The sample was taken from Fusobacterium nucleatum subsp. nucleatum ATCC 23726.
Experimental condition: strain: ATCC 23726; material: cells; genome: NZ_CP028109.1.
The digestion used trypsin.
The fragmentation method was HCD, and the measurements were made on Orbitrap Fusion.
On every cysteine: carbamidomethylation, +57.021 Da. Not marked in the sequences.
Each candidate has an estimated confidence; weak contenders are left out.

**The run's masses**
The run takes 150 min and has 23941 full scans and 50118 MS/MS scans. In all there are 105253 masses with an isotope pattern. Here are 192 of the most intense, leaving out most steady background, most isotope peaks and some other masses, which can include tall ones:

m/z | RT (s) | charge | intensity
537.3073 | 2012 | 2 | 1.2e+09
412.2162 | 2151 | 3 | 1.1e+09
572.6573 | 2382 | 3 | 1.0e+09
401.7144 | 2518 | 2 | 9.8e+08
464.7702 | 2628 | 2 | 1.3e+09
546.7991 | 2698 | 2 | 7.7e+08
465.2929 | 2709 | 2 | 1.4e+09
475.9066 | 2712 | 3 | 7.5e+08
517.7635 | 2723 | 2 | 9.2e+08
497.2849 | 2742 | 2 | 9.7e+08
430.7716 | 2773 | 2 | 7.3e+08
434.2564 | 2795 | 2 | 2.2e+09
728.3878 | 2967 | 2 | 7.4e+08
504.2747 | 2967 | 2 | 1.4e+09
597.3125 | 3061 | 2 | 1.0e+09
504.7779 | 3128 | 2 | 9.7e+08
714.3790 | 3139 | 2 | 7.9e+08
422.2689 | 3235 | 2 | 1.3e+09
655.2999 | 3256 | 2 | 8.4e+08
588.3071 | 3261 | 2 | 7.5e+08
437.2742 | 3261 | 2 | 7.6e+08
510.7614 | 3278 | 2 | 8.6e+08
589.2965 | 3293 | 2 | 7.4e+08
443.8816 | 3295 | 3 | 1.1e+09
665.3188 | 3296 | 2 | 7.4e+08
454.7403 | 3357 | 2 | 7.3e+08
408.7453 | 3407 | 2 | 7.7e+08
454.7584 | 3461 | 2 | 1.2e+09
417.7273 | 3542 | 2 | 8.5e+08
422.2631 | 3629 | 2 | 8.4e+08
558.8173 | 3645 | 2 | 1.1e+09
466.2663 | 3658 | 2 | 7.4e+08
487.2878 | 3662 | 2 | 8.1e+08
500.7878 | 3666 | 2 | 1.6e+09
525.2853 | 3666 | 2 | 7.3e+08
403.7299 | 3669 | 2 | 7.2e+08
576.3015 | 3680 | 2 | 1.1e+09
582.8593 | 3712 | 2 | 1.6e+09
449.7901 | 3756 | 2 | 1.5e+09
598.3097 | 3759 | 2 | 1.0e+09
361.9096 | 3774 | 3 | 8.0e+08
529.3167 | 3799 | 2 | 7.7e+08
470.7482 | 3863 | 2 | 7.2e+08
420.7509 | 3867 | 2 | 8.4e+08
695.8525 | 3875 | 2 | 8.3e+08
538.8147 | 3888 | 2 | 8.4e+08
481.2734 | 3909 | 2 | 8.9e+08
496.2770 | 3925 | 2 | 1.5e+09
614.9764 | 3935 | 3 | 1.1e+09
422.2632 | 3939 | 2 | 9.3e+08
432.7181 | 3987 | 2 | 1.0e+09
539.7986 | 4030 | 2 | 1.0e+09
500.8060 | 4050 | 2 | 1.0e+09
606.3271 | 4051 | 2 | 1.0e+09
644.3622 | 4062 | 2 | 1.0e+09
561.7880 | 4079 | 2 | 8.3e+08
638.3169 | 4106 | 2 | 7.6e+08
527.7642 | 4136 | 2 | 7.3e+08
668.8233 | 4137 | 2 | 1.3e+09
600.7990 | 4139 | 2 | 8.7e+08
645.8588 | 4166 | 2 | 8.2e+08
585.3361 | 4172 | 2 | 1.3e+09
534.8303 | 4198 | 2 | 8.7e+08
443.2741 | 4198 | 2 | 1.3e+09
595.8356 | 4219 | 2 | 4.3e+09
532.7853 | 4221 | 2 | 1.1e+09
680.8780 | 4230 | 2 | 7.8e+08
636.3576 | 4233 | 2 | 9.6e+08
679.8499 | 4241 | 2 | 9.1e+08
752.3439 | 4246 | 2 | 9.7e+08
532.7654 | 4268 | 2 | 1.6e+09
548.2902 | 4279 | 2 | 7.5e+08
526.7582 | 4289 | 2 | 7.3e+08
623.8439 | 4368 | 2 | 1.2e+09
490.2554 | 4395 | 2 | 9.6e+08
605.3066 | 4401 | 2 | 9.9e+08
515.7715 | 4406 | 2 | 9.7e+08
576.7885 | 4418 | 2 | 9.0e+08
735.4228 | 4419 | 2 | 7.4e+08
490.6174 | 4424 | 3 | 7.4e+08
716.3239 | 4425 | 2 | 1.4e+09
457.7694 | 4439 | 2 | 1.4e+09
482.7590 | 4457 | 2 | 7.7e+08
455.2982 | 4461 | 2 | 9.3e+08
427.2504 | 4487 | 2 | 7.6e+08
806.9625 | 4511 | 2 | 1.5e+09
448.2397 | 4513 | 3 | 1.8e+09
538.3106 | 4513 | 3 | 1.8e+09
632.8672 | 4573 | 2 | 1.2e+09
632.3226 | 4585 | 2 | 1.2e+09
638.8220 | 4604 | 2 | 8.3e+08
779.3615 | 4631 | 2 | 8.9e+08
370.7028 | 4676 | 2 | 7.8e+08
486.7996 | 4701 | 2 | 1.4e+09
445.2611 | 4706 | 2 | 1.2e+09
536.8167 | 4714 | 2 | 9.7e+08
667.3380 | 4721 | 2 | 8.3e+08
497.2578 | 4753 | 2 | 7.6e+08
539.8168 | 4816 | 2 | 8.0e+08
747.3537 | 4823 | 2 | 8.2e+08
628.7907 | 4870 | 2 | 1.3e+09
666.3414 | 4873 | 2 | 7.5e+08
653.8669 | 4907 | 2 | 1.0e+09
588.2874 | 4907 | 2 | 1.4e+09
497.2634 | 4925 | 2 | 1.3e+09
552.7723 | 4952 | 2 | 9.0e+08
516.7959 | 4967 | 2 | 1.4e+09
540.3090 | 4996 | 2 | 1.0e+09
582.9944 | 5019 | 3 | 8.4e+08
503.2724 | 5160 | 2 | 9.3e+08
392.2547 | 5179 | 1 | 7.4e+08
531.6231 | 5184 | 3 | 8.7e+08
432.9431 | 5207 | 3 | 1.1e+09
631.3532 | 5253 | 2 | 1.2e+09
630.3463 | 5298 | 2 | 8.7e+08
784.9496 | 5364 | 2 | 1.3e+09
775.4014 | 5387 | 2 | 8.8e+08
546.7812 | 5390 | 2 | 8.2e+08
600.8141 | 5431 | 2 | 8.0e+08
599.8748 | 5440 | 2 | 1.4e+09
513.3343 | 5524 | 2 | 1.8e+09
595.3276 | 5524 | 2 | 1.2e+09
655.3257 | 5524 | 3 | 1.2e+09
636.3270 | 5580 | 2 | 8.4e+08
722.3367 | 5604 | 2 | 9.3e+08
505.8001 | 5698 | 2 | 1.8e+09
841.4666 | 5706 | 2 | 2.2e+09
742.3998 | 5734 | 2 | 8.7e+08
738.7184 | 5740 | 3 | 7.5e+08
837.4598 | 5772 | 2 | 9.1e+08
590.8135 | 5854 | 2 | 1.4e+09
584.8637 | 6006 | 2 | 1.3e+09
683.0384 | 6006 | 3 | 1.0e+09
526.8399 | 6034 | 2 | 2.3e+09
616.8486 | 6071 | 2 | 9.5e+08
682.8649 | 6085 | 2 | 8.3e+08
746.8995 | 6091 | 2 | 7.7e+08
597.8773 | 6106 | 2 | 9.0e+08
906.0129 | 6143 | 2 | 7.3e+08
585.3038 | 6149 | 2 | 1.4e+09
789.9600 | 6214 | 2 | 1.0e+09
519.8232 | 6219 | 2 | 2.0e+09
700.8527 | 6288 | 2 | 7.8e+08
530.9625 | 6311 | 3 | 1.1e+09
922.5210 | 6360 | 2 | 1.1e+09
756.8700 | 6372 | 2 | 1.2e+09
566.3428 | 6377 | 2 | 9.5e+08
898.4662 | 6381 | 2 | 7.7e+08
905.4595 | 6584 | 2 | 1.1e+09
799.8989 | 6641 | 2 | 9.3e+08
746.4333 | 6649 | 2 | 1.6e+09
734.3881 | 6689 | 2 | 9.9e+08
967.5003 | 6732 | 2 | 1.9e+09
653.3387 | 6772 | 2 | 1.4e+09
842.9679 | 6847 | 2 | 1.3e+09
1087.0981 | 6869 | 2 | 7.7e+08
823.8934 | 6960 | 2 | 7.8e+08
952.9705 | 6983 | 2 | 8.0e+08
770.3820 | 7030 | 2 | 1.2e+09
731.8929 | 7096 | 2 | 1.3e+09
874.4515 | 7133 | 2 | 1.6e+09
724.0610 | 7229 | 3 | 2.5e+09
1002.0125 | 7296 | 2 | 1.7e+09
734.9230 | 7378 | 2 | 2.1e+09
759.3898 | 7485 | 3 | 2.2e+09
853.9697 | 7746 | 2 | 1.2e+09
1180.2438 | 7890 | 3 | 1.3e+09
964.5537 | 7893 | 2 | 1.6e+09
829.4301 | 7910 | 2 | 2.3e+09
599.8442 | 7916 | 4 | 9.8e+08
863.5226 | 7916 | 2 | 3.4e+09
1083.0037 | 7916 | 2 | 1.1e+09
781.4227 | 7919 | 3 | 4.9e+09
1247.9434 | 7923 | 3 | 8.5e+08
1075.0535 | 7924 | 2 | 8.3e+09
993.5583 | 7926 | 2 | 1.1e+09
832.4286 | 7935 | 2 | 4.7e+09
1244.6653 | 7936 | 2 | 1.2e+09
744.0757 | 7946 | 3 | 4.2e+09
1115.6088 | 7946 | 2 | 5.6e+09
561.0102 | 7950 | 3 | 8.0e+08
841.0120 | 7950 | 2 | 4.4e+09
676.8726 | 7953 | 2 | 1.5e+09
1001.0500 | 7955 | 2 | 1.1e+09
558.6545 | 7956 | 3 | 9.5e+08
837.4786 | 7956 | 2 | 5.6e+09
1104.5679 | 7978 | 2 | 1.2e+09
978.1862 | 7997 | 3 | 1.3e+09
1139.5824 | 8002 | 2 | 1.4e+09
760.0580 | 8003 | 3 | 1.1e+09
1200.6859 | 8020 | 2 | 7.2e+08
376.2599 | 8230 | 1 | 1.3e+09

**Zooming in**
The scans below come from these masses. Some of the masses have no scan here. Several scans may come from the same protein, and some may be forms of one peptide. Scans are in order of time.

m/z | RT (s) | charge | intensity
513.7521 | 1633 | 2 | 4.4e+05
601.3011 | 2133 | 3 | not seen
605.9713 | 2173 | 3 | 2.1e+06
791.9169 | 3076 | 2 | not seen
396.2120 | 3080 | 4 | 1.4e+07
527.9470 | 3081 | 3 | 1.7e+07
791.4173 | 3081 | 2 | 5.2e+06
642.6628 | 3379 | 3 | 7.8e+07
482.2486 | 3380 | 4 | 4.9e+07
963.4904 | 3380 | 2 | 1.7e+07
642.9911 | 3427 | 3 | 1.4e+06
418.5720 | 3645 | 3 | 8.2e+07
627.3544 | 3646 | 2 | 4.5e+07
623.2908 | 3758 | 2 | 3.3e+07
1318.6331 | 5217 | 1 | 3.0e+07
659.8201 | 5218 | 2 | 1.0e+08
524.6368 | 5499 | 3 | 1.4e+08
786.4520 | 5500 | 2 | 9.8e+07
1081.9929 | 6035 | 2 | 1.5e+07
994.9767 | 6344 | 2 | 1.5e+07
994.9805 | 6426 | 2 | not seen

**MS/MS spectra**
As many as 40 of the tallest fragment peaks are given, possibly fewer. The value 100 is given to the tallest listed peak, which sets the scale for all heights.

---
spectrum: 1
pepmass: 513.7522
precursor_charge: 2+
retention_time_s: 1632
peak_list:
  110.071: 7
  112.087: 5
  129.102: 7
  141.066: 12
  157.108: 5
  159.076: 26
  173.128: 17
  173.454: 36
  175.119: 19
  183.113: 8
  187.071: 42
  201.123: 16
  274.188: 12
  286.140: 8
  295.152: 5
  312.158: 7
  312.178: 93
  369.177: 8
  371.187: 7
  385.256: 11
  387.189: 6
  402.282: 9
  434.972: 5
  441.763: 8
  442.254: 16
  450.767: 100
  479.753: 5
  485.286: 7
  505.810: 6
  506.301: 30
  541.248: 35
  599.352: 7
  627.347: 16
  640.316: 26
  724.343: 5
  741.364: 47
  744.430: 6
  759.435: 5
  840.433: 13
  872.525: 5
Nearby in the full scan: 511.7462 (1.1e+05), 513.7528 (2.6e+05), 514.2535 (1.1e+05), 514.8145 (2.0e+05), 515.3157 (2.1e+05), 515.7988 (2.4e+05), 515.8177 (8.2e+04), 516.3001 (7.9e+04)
Fragment ions: {"175.119": "y1 +R", "312.178": "y2 +H", "541.248": "y4 +NN(+0.98)", "640.316": "y5 +V", "741.364": "y6 +T", "371.187": "y6++", "840.433": "y7 +V", "187.071": "b2 +GE", "286.140": "b3 +V", "387.189": "b4 +T", "157.108": "y1-H2O", "295.152": "y2-NH3", "724.343": "y6-NH3", "369.177": "b4-H2O", "159.076": "a2", "173.128": "int. VT-CO", "183.113": "int. VT-H2O", "201.123": "int. VT", "110.071": "imm H", "112.087": "imm R-NH3"}
Candidate sequences:
1. GEVTVNN(+0.98)HR, probable
2. GEVTVN(+0.98)NHR, unlikely
From: Outer membrane autotransporter barrel domain protein (HMPREF0397_1639, D5REK4)

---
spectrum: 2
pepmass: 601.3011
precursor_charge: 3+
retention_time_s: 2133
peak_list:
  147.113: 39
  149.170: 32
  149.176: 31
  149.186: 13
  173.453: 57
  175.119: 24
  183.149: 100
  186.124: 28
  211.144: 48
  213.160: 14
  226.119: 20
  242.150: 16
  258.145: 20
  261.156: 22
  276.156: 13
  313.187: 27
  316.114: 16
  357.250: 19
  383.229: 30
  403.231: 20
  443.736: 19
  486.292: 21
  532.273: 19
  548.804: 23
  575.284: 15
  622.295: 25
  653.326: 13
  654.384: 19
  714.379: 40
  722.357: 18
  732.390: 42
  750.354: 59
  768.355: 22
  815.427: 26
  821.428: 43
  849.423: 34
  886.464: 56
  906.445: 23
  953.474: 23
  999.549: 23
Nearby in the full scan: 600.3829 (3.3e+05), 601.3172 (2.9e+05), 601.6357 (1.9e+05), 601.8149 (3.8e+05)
Fragment ions: {"147.113": "y1 +K", "261.156": "y2 +N", "653.326": "y5 +TYQ", "768.355": "y6 +D", "953.474": "y8 +GK", "622.295": "b5", "750.354": "b6 +Q", "849.423": "b7 +V", "906.445": "b8 +G", "575.284": "b10++ +KD", "722.357": "a6", "821.428": "a7"}
Candidate sequences:
1. TNRYSQVGKDTYQNK, confident
From: Outer membrane autotransporter barrel domain protein (HMPREF0397_1639, D5REK4)

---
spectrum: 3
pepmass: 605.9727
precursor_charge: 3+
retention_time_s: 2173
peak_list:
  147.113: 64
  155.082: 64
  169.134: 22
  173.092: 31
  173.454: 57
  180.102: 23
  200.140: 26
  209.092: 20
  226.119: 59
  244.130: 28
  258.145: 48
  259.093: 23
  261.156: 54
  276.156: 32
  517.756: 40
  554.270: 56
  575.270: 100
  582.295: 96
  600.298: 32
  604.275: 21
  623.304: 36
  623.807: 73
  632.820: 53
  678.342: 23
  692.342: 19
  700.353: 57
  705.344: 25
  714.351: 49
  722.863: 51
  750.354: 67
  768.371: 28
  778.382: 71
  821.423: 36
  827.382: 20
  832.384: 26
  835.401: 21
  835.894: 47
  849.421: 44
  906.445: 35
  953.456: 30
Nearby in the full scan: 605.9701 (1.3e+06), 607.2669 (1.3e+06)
Against scan 2, the neutral mass is about 14.01 Da heavier. Recurring here: that scan's b6, b7, b8, y1 and y2. Shifted by that mass, divided by the ion's charge: that scan's b10++ to 582.295.
Fragment ions: {"147.113": "y1 +K", "261.156": "y2 +N", "722.863": "y12++", "750.354": "b6", "849.421": "b7 +V", "906.445": "b8 +G", "582.295": "b10++ +K(+14.02)D", "632.820": "b11++ +T", "714.351": "b12++ +Y", "778.382": "b13++ +Q", "835.401": "b14++ +N", "244.130": "y2-NH3", "623.807": "b11-H2O++", "705.344": "b12-H2O++", "821.423": "a7", "600.298": "prec-NH3+++", "200.140": "int. GK(+14.02)", "258.145": "int. K(+14.02)D"}
Candidate sequences:
1. TNRYSQVGK(+14.02)DTYQNK, likely
2. TNRYSQVGKD(+14.02)TYQNK, unlikely
From: Outer membrane autotransporter barrel domain protein (HMPREF0397_1639, D5REK4)

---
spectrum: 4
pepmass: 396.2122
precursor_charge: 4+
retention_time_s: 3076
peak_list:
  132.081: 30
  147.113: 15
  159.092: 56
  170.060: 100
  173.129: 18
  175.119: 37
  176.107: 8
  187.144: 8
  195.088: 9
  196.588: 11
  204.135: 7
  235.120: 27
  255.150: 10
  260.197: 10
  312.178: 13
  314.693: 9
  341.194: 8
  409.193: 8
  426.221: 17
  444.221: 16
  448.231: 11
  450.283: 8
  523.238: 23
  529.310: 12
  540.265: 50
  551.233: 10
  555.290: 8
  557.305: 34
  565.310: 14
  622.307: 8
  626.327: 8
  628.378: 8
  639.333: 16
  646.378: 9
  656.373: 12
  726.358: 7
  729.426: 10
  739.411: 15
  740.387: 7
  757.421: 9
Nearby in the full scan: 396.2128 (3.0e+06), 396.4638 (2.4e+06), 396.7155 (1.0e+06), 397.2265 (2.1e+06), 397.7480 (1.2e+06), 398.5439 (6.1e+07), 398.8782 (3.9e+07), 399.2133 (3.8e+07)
Fragment ions: {"175.119": "y1 +R", "312.178": "y2 +H", "426.221": "y3 +N", "540.265": "y4 +N", "639.333": "y5 +V", "740.387": "y6 +T", "409.193": "y3-NH3", "523.238": "y4-NH3", "622.307": "y5-NH3", "726.358": "b6-NH3", "444.221": "int. TRGE", "159.092": "imm W"}
Candidate sequences:
1. WLTRGEVTVNNHR, confident
From: Outer membrane autotransporter barrel domain protein (HMPREF0397_1639, D5REK4)

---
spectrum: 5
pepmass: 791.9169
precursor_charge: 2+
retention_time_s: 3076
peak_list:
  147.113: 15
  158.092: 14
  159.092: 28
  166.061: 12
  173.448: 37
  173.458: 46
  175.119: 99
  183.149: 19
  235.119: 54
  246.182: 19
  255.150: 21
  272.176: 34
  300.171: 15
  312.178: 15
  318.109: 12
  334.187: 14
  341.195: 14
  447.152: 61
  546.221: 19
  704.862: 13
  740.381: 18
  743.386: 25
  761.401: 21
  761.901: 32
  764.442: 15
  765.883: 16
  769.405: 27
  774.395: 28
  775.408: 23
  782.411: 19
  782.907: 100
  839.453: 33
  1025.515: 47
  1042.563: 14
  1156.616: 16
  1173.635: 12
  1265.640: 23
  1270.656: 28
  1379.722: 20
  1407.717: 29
Fragment ions: {"175.119": "y1 +R", "312.178": "y2 +H", "740.381": "y6", "839.453": "y7 +V", "1025.515": "y9 +GE", "300.171": "b2 +WL", "743.386": "b6", "1042.563": "b9 +VTV", "1156.616": "b10 +N", "1270.656": "b11 +N", "1407.717": "b12 +H", "158.092": "y1-NH3", "1265.640": "y11-NH3", "272.176": "a2", "1379.722": "a12", "782.411": "prec-H2O++", "782.907": "prec-NH3++", "159.092": "imm W"}
Candidate sequences:
1. WLTRGEVTVNNHR selected as M+1, confident
From: Outer membrane autotransporter barrel domain protein (HMPREF0397_1639, D5REK4)

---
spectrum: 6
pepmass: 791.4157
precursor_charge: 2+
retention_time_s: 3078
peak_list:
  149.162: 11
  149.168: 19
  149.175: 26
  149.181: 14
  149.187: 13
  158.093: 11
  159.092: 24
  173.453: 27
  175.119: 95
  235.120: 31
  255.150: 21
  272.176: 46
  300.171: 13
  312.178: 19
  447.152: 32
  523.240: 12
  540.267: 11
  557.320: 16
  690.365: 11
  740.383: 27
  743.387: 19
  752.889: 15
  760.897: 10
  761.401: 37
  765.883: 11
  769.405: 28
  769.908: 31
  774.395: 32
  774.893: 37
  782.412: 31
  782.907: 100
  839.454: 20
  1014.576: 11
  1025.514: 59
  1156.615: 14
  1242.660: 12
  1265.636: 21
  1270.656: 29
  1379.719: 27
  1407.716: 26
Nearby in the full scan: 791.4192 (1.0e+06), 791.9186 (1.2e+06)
Same neutral mass as scan 4, in a different charge state and at about the same time. The peaks in common include that scan's y1, y2, y4 and y6.
Fragment ions: {"175.119": "y1 +R", "312.178": "y2 +H", "540.267": "y4 +NN", "740.383": "y6 +TV", "839.454": "y7 +V", "1025.514": "y9 +GE", "300.171": "b2 +WL", "557.320": "b4 +TR", "743.387": "b6 +GE", "1156.615": "b10", "1270.656": "b11 +N", "1407.716": "b12 +H", "158.093": "y1-NH3", "523.240": "y4-NH3", "1265.636": "y11-NH3", "272.176": "a2", "1242.660": "a11", "1379.719": "a12", "782.412": "prec-H2O++", "782.907": "prec-NH3++", "159.092": "imm W"}
Candidate sequences:
1. WLTRGEVTVNNHR, confident
From: Outer membrane autotransporter barrel domain protein (HMPREF0397_1639, D5REK4)

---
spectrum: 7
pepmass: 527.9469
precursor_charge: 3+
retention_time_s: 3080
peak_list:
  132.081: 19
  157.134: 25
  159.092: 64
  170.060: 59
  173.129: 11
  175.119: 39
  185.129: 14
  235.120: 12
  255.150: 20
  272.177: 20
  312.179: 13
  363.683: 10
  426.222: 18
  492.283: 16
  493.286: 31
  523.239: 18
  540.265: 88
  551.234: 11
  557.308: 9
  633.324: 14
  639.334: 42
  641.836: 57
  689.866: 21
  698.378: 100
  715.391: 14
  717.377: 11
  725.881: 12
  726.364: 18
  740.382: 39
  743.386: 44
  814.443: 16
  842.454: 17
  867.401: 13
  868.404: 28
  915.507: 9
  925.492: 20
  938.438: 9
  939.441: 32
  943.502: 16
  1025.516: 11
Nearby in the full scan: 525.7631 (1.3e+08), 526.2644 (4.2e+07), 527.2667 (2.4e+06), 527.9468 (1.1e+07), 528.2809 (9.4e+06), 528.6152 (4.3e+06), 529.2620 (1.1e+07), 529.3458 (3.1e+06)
Same neutral mass as scan 4, at another charge and at about the same time. Shared peaks include that scan's y1, y2, y3, y4, y5 and y6.
Fragment ions: {"175.119": "y1 +R", "312.179": "y2 +H", "426.222": "y3 +N", "540.265": "y4 +N", "639.334": "y5 +V", "740.382": "y6 +T", "1025.516": "y9 +GEV", "641.836": "y11++ +TR", "698.378": "y12++ +L", "743.386": "b6", "842.454": "b7 +V", "943.502": "b8 +T", "523.239": "y4-NH3", "633.324": "y11-NH3++", "689.866": "y12-NH3++", "726.364": "b6-NH3", "363.683": "b6-NH3++", "925.492": "b8-H2O", "272.177": "a2", "715.391": "a6", "915.507": "a8", "159.092": "imm W"}
Candidate sequences:
1. WLTRGEVTVNNHR, confident
From: Outer membrane autotransporter barrel domain protein (HMPREF0397_1639, D5REK4)

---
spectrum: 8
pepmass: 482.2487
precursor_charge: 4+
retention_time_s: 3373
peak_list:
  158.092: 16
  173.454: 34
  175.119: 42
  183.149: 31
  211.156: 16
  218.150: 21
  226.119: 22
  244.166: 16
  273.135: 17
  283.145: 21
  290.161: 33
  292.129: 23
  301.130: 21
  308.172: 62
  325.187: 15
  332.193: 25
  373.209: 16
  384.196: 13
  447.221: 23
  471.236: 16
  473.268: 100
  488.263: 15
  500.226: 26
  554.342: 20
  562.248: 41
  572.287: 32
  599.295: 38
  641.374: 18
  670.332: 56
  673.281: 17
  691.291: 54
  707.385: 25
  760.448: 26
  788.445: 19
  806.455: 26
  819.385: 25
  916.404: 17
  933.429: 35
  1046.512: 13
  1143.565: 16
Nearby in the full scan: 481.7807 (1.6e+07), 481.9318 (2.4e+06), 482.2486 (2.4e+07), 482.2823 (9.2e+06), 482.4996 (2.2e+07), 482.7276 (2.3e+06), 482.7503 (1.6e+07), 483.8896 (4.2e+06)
Fragment ions: {"218.150": "y2 +AK", "332.193": "y3 +N", "447.221": "y4 +D", "562.248": "y5 +D", "691.291": "y6 +E", "819.385": "y7 +K", "933.429": "y8 +N", "1046.512": "y9 +L", "1143.565": "y10 +P", "572.287": "y10++", "673.281": "y6-H2O", "916.404": "y8-NH3", "599.295": "y11-NH3++", "308.172": "int. GLH", "325.187": "int. PLN", "471.236": "int. GLHY", "500.226": "int. HYQA"}
Candidate sequences:
1. LGLHYQAPLNKEDDNAK, confident
From: Outer membrane autotransporter barrel domain protein (HMPREF0397_1639, D5REK4)
Likely also present: RVNIASFR, 2+, precursor 481.78. Ions: y1 175.119, b5 554.342, b6 641.374, y6 707.385, b7 788.445, y7 806.455

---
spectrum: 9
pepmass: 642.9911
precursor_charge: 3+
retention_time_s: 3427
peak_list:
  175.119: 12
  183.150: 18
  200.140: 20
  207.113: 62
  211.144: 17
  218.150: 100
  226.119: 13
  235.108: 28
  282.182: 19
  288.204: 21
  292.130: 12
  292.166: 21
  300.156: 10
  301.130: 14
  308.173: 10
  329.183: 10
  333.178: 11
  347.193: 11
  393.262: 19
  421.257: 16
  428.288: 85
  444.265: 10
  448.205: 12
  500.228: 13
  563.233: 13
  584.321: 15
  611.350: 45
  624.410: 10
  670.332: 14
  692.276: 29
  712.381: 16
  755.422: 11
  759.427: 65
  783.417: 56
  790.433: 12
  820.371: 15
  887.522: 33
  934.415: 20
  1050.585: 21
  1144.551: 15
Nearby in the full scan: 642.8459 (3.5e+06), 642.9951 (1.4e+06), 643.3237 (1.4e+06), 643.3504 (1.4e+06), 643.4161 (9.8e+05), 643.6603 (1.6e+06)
Relative to scan 8, the neutral mass is about 0.99 Da heavier. Shared peaks include scan 8's y2. Shifted by that mass: scan 8's y3 to 333.178, y4 to 448.205, y5 to 563.233, y6 to 692.276, y7 to 820.371.
Fragment ions: {"218.150": "y2 +AK", "333.178": "y3 +N(+0.98)", "448.205": "y4 +D", "563.233": "y5 +D", "692.276": "y6 +E", "820.371": "y7 +K", "934.415": "y8 +N", "1144.551": "y10 +PL", "421.257": "b4", "584.321": "b5 +Y", "712.381": "b6 +Q", "783.417": "b7 +A", "200.140": "y2-H2O", "393.262": "a4", "755.422": "a7", "282.182": "int. APL", "308.173": "int. GLH", "500.228": "int. HYQA"}
Candidate sequences:
1. LGLHYQAPLNKEDDN(+0.98)AK, confident
From: Outer membrane autotransporter barrel domain protein (HMPREF0397_1639, D5REK4)

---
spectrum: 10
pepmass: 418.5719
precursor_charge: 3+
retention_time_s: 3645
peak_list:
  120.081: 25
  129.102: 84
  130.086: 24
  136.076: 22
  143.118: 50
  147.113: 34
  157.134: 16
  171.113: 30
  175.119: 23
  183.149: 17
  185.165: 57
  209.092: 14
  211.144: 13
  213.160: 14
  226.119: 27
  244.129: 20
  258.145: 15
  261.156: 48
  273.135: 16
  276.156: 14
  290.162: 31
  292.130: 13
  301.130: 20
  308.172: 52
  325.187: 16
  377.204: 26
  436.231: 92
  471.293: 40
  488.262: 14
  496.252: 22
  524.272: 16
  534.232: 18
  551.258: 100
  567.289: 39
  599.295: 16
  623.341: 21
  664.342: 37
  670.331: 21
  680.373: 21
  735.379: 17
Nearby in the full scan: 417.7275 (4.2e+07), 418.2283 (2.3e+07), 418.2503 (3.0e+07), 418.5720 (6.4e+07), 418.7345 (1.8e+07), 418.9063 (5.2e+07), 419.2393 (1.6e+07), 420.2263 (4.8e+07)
Against scan 8, this peptide measures about 672.27 Da lighter. Moved by the same mass: scan 8's y7 to 147.113 (y1 here), y8 to 261.156 (y2 here), y10 to 471.293 (y4 here).
Fragment ions: {"147.113": "y1 +K", "261.156": "y2 +N", "471.293": "y4 +PL", "171.113": "b2 +LG", "129.102": "y1-H2O", "130.086": "y1-NH3", "244.129": "y2-NH3", "143.118": "a2", "308.172": "int. GLH", "325.187": "int. PLN", "136.076": "imm Y"}
Candidate sequences:
1. LGLHYQAPLNK, probable
From: Outer membrane autotransporter barrel domain protein (HMPREF0397_1639, D5REK4)

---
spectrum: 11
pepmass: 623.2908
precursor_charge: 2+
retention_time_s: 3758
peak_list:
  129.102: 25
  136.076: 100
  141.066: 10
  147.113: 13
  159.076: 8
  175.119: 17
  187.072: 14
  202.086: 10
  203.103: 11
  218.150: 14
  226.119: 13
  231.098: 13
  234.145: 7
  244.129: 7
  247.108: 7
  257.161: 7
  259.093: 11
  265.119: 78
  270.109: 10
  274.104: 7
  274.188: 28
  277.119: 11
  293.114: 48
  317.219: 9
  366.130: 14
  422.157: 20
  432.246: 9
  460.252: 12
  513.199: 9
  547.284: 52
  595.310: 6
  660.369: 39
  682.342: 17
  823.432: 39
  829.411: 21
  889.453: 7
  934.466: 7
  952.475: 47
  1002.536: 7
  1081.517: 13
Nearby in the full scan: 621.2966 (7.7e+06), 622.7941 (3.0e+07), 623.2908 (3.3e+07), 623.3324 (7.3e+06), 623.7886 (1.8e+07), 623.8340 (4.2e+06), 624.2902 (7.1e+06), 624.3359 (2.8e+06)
Fragment ions: {"147.113": "y1 +K", "218.150": "y2 +A", "317.219": "y3 +V", "432.246": "y4 +D", "595.310": "y5 +Y", "682.342": "y6 +S", "829.411": "y7 +F", "187.072": "b2 +AD", "129.102": "y1-H2O", "270.109": "b3-H2O", "159.076": "a2", "366.130": "int. SYD", "513.199": "int. FSYD", "136.076": "imm Y"}
Candidate sequences:
1. ADTEFSYDVAK, probable
From: Outer membrane autotransporter barrel domain protein (HMPREF0397_1639, D5REK4)
Likely also present: YEEYLSGEVR, 2+, precursor 622.79. Ions: y1 175.119, y2 274.188, b2 293.114, b3 422.157, y4 460.252, y5 547.284, y6 660.369, y7 823.432, y8 952.475, y9 1081.517

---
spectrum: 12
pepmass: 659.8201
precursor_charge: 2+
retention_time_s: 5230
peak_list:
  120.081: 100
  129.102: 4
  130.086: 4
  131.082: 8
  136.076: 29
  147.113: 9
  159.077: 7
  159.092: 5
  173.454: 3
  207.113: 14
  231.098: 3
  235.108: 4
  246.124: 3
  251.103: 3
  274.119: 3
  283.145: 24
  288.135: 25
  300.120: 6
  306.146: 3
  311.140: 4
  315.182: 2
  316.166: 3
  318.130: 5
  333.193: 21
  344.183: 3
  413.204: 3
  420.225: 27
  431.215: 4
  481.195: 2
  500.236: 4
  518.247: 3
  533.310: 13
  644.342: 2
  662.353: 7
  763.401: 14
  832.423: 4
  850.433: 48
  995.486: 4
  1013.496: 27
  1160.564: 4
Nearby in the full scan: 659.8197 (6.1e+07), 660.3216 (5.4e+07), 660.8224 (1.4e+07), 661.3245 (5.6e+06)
Fragment ions: {"147.113": "y1 +K", "333.193": "y2 +W", "420.225": "y3 +S", "533.310": "y4 +L", "662.353": "y5 +E", "763.401": "y6 +T", "850.433": "y7 +S", "1013.496": "y8 +Y", "1160.564": "y9 +F", "159.077": "b2 +AS", "306.146": "b3 +F", "129.102": "y1-H2O", "130.086": "y1-NH3", "315.182": "y2-H2O", "316.166": "y2-NH3", "644.342": "y5-H2O", "832.423": "y7-H2O", "995.486": "y8-H2O", "288.135": "b3-H2O", "131.082": "a2", "207.113": "int. SF-CO", "231.098": "int. TE", "235.108": "int. SF", "246.124": "int. SW-CO", "251.103": "int. YS", "274.119": "int. SW", "283.145": "int. FY-CO", "300.120": "int. STE-H2O", "311.140": "int. FY", "318.130": "int. STE", "344.183": "int. TEL", "431.215": "int. STEL", "481.195": "int. YSTE", "120.081": "imm F", "136.076": "imm Y", "159.092": "imm W"}
Candidate sequences:
1. ASFYSTELSWK, confident
From: Outer membrane autotransporter barrel domain protein (HMPREF0397_1639, D5REK4)

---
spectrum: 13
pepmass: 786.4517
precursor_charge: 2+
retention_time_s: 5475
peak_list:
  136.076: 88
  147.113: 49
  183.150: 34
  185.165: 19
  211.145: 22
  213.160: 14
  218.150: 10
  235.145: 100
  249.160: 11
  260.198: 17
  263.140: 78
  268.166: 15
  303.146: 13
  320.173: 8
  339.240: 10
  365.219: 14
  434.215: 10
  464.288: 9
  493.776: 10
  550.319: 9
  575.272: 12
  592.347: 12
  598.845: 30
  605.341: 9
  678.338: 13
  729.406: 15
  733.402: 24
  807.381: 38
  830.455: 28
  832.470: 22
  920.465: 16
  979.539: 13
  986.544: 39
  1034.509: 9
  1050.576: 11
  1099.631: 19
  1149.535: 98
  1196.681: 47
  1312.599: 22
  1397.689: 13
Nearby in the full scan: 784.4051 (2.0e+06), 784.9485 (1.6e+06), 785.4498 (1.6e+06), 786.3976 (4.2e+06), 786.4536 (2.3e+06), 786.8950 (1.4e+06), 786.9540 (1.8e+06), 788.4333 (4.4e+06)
Fragment ions: {"147.113": "y1 +K", "218.150": "y2 +A", "365.219": "y3 +F", "464.288": "y4 +V", "592.347": "y5 +Q", "729.406": "y6 +H", "830.455": "y7 +T", "986.544": "y9 +GV", "493.776": "y9++", "1099.631": "y10 +L", "550.319": "y10++", "1196.681": "y11 +P", "598.845": "y11++", "263.140": "b2 +YV", "235.145": "a2", "183.150": "int. LP-CO", "185.165": "int. VL-CO", "211.145": "int. LP", "213.160": "int. VL", "268.166": "int. PLG", "605.341": "int. PLGVTH", "136.076": "imm Y"}
Candidate sequences:
1. YVLPLGVTHQVFAK, confident
From: Outer membrane autotransporter barrel domain protein (HMPREF0397_1639, D5REK4)
Likely also present: YRNPFELNDYIK, 2+, precursor 786.40. Ions: y2 260.198, b2 320.173, b3 434.215, b5 678.338, b6 807.381, b7 920.465, b8 1034.509, b9 1149.535, b10 1312.599

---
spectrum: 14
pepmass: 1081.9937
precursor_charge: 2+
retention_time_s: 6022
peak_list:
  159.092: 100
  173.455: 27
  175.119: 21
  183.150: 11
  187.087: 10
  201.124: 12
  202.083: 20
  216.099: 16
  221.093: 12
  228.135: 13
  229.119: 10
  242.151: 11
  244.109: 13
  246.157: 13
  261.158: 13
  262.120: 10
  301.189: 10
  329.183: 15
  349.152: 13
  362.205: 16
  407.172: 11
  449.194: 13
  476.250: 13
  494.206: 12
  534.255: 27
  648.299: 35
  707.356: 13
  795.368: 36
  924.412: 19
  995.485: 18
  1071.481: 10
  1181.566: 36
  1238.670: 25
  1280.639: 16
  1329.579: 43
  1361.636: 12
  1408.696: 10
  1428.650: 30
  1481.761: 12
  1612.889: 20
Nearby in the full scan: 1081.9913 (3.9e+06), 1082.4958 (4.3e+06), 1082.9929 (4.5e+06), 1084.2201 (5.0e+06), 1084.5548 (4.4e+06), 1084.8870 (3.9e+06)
Fragment ions: {"261.158": "y2 +NK", "362.205": "y3 +T", "534.255": "y5 +GD", "648.299": "y6 +N", "795.368": "y7 +F", "924.412": "y8 +E", "1071.481": "y9 +F", "1329.579": "y12 +GSN", "1428.650": "y13 +V", "221.093": "b2 +YG", "407.172": "b3 +W", "494.206": "b4 +S", "202.083": "int. SN", "216.099": "int. TN", "242.151": "int. AGI", "244.109": "int. GW", "262.120": "int. NF", "329.183": "int. SAGI", "349.152": "int. SNF", "159.092": "imm W"}
Candidate sequences:
1. YGWSAGIVGSNFEFNGDTNK, confident
From: Outer membrane autotransporter barrel domain protein (HMPREF0397_1639, D5REK4)

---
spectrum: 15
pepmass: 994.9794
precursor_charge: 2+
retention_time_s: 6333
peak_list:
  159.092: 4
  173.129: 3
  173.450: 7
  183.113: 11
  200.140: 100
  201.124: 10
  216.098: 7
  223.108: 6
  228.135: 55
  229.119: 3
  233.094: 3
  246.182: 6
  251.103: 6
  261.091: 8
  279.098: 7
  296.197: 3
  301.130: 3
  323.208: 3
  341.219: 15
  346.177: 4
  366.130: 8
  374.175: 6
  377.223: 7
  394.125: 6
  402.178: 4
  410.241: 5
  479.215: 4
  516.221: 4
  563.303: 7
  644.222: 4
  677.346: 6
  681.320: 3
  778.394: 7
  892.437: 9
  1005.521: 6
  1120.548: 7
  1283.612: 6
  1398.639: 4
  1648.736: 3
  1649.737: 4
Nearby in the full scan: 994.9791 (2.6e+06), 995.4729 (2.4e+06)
Fragment ions: {"246.182": "y2 +VK", "377.223": "y3 +M", "563.303": "y4 +W", "677.346": "y5 +N", "778.394": "y6 +T", "892.437": "y7 +N", "1005.521": "y8 +I", "1120.548": "y9 +D", "1283.612": "y10 +Y", "1398.639": "y11 +D", "1648.736": "y13 +SY", "228.135": "b2 +NI", "341.219": "b3 +I", "323.208": "b3-H2O", "410.241": "b4-H2O", "200.140": "a2", "173.129": "int. IS-CO", "183.113": "int. IS-H2O", "201.124": "int. IS", "216.098": "int. NT", "223.108": "int. SY-CO", "229.119": "int. DI", "233.094": "int. SY-H2O", "251.103": "int. SY", "279.098": "int. YD", "301.130": "int. NW", "366.130": "int. SYD", "394.125": "int. DYD", "402.178": "int. TNW", "479.215": "int. ISYD", "516.221": "int. NTNW", "159.092": "imm W", "1649.737": "y13 iso1"}
Candidate sequences:
1. NIISYDYDINTNWMVK, confident
From: Outer membrane autotransporter barrel domain protein (HMPREF0397_1639, D5REK4)

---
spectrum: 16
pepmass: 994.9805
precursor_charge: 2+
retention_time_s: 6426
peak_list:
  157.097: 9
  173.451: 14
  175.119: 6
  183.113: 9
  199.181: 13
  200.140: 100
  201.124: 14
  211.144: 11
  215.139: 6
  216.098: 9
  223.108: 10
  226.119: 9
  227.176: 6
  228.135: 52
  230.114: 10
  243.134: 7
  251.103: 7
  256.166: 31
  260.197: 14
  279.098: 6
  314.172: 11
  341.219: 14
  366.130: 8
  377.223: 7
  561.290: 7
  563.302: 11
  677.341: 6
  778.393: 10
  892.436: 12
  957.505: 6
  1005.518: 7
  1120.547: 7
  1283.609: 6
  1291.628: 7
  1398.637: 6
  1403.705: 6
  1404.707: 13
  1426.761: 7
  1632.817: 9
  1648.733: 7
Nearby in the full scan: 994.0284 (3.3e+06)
The same precursor as scan 15, but 2 min later. Shared peaks include that scan's y5, y6, y7, y8, y9, y10, y11 and y13.
Fragment ions: {"377.223": "y3 +MVK", "563.302": "y4 +W", "677.341": "y5 +N", "778.393": "y6 +T", "892.436": "y7 +N", "1005.518": "y8 +I", "1120.547": "y9 +D", "1283.609": "y10 +Y", "1398.637": "y11 +D", "1648.733": "y13 +SY", "228.135": "b2 +NI", "341.219": "b3 +I", "200.140": "a2", "183.113": "int. IS-H2O", "199.181": "int. II-CO", "201.124": "int. IS", "216.098": "int. NT", "223.108": "int. SY-CO", "227.176": "int. II", "251.103": "int. SY", "279.098": "int. YD", "366.130": "int. SYD"}
Candidate sequences:
1. NIISYDYDINTNWMVK, confident
From: Outer membrane autotransporter barrel domain protein (HMPREF0397_1639, D5REK4)

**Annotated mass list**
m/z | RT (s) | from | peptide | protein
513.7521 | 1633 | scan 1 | GEVTVNN(+0.98)HR (site uncertain) | Outer membrane autotransporter barrel domain protein (D5REK4)
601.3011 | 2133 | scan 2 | TNRYSQVGKDTYQNK | Outer membrane autotransporter barrel domain protein (D5REK4)
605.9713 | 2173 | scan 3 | TNRYSQVGK(+14.02)DTYQNK (site uncertain) | Outer membrane autotransporter barrel domain protein (D5REK4)
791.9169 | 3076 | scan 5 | WLTRGEVTVNNHR selected as M+1 | Outer membrane autotransporter barrel domain protein (D5REK4)
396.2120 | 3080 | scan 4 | WLTRGEVTVNNHR | Outer membrane autotransporter barrel domain protein (D5REK4)
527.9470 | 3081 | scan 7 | WLTRGEVTVNNHR | Outer membrane autotransporter barrel domain protein (D5REK4)
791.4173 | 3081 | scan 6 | WLTRGEVTVNNHR | Outer membrane autotransporter barrel domain protein (D5REK4)
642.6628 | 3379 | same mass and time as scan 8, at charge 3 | LGLHYQAPLNKEDDNAK | Outer membrane autotransporter barrel domain protein (D5REK4)
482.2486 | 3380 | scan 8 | LGLHYQAPLNKEDDNAK | Outer membrane autotransporter barrel domain protein (D5REK4)
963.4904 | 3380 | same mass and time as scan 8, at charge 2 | LGLHYQAPLNKEDDNAK | Outer membrane autotransporter barrel domain protein (D5REK4)
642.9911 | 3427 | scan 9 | LGLHYQAPLNKEDDN(+0.98)AK | Outer membrane autotransporter barrel domain protein (D5REK4)
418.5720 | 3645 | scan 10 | LGLHYQAPLNK | Outer membrane autotransporter barrel domain protein (D5REK4)
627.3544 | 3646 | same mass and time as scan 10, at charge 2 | LGLHYQAPLNK | Outer membrane autotransporter barrel domain protein (D5REK4)
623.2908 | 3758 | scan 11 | ADTEFSYDVAK | Outer membrane autotransporter barrel domain protein (D5REK4)
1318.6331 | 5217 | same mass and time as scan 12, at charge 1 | ASFYSTELSWK | Outer membrane autotransporter barrel domain protein (D5REK4)
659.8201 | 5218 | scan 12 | ASFYSTELSWK | Outer membrane autotransporter barrel domain protein (D5REK4)
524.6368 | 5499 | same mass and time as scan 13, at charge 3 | YVLPLGVTHQVFAK | Outer membrane autotransporter barrel domain protein (D5REK4)
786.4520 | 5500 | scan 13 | YVLPLGVTHQVFAK | Outer membrane autotransporter barrel domain protein (D5REK4)
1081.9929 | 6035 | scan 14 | YGWSAGIVGSNFEFNGDTNK | Outer membrane autotransporter barrel domain protein (D5REK4)
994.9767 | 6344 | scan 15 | NIISYDYDINTNWMVK | Outer membrane autotransporter barrel domain protein (D5REK4)
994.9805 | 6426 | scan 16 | NIISYDYDINTNWMVK | Outer membrane autotransporter barrel domain protein (D5REK4)

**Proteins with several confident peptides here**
- Scans 1, 2, 3, 4, 5, 6, 7, 8, 9, 10, 11, 12, 13, 14, 15 and 16: 10 peptides of Outer membrane autotransporter barrel domain protein (HMPREF0397_1639, D5REK4). These scans cover residues 3220-3239, 3250-3266, 3269-3323 and 3367-3391 of its 3461 residues.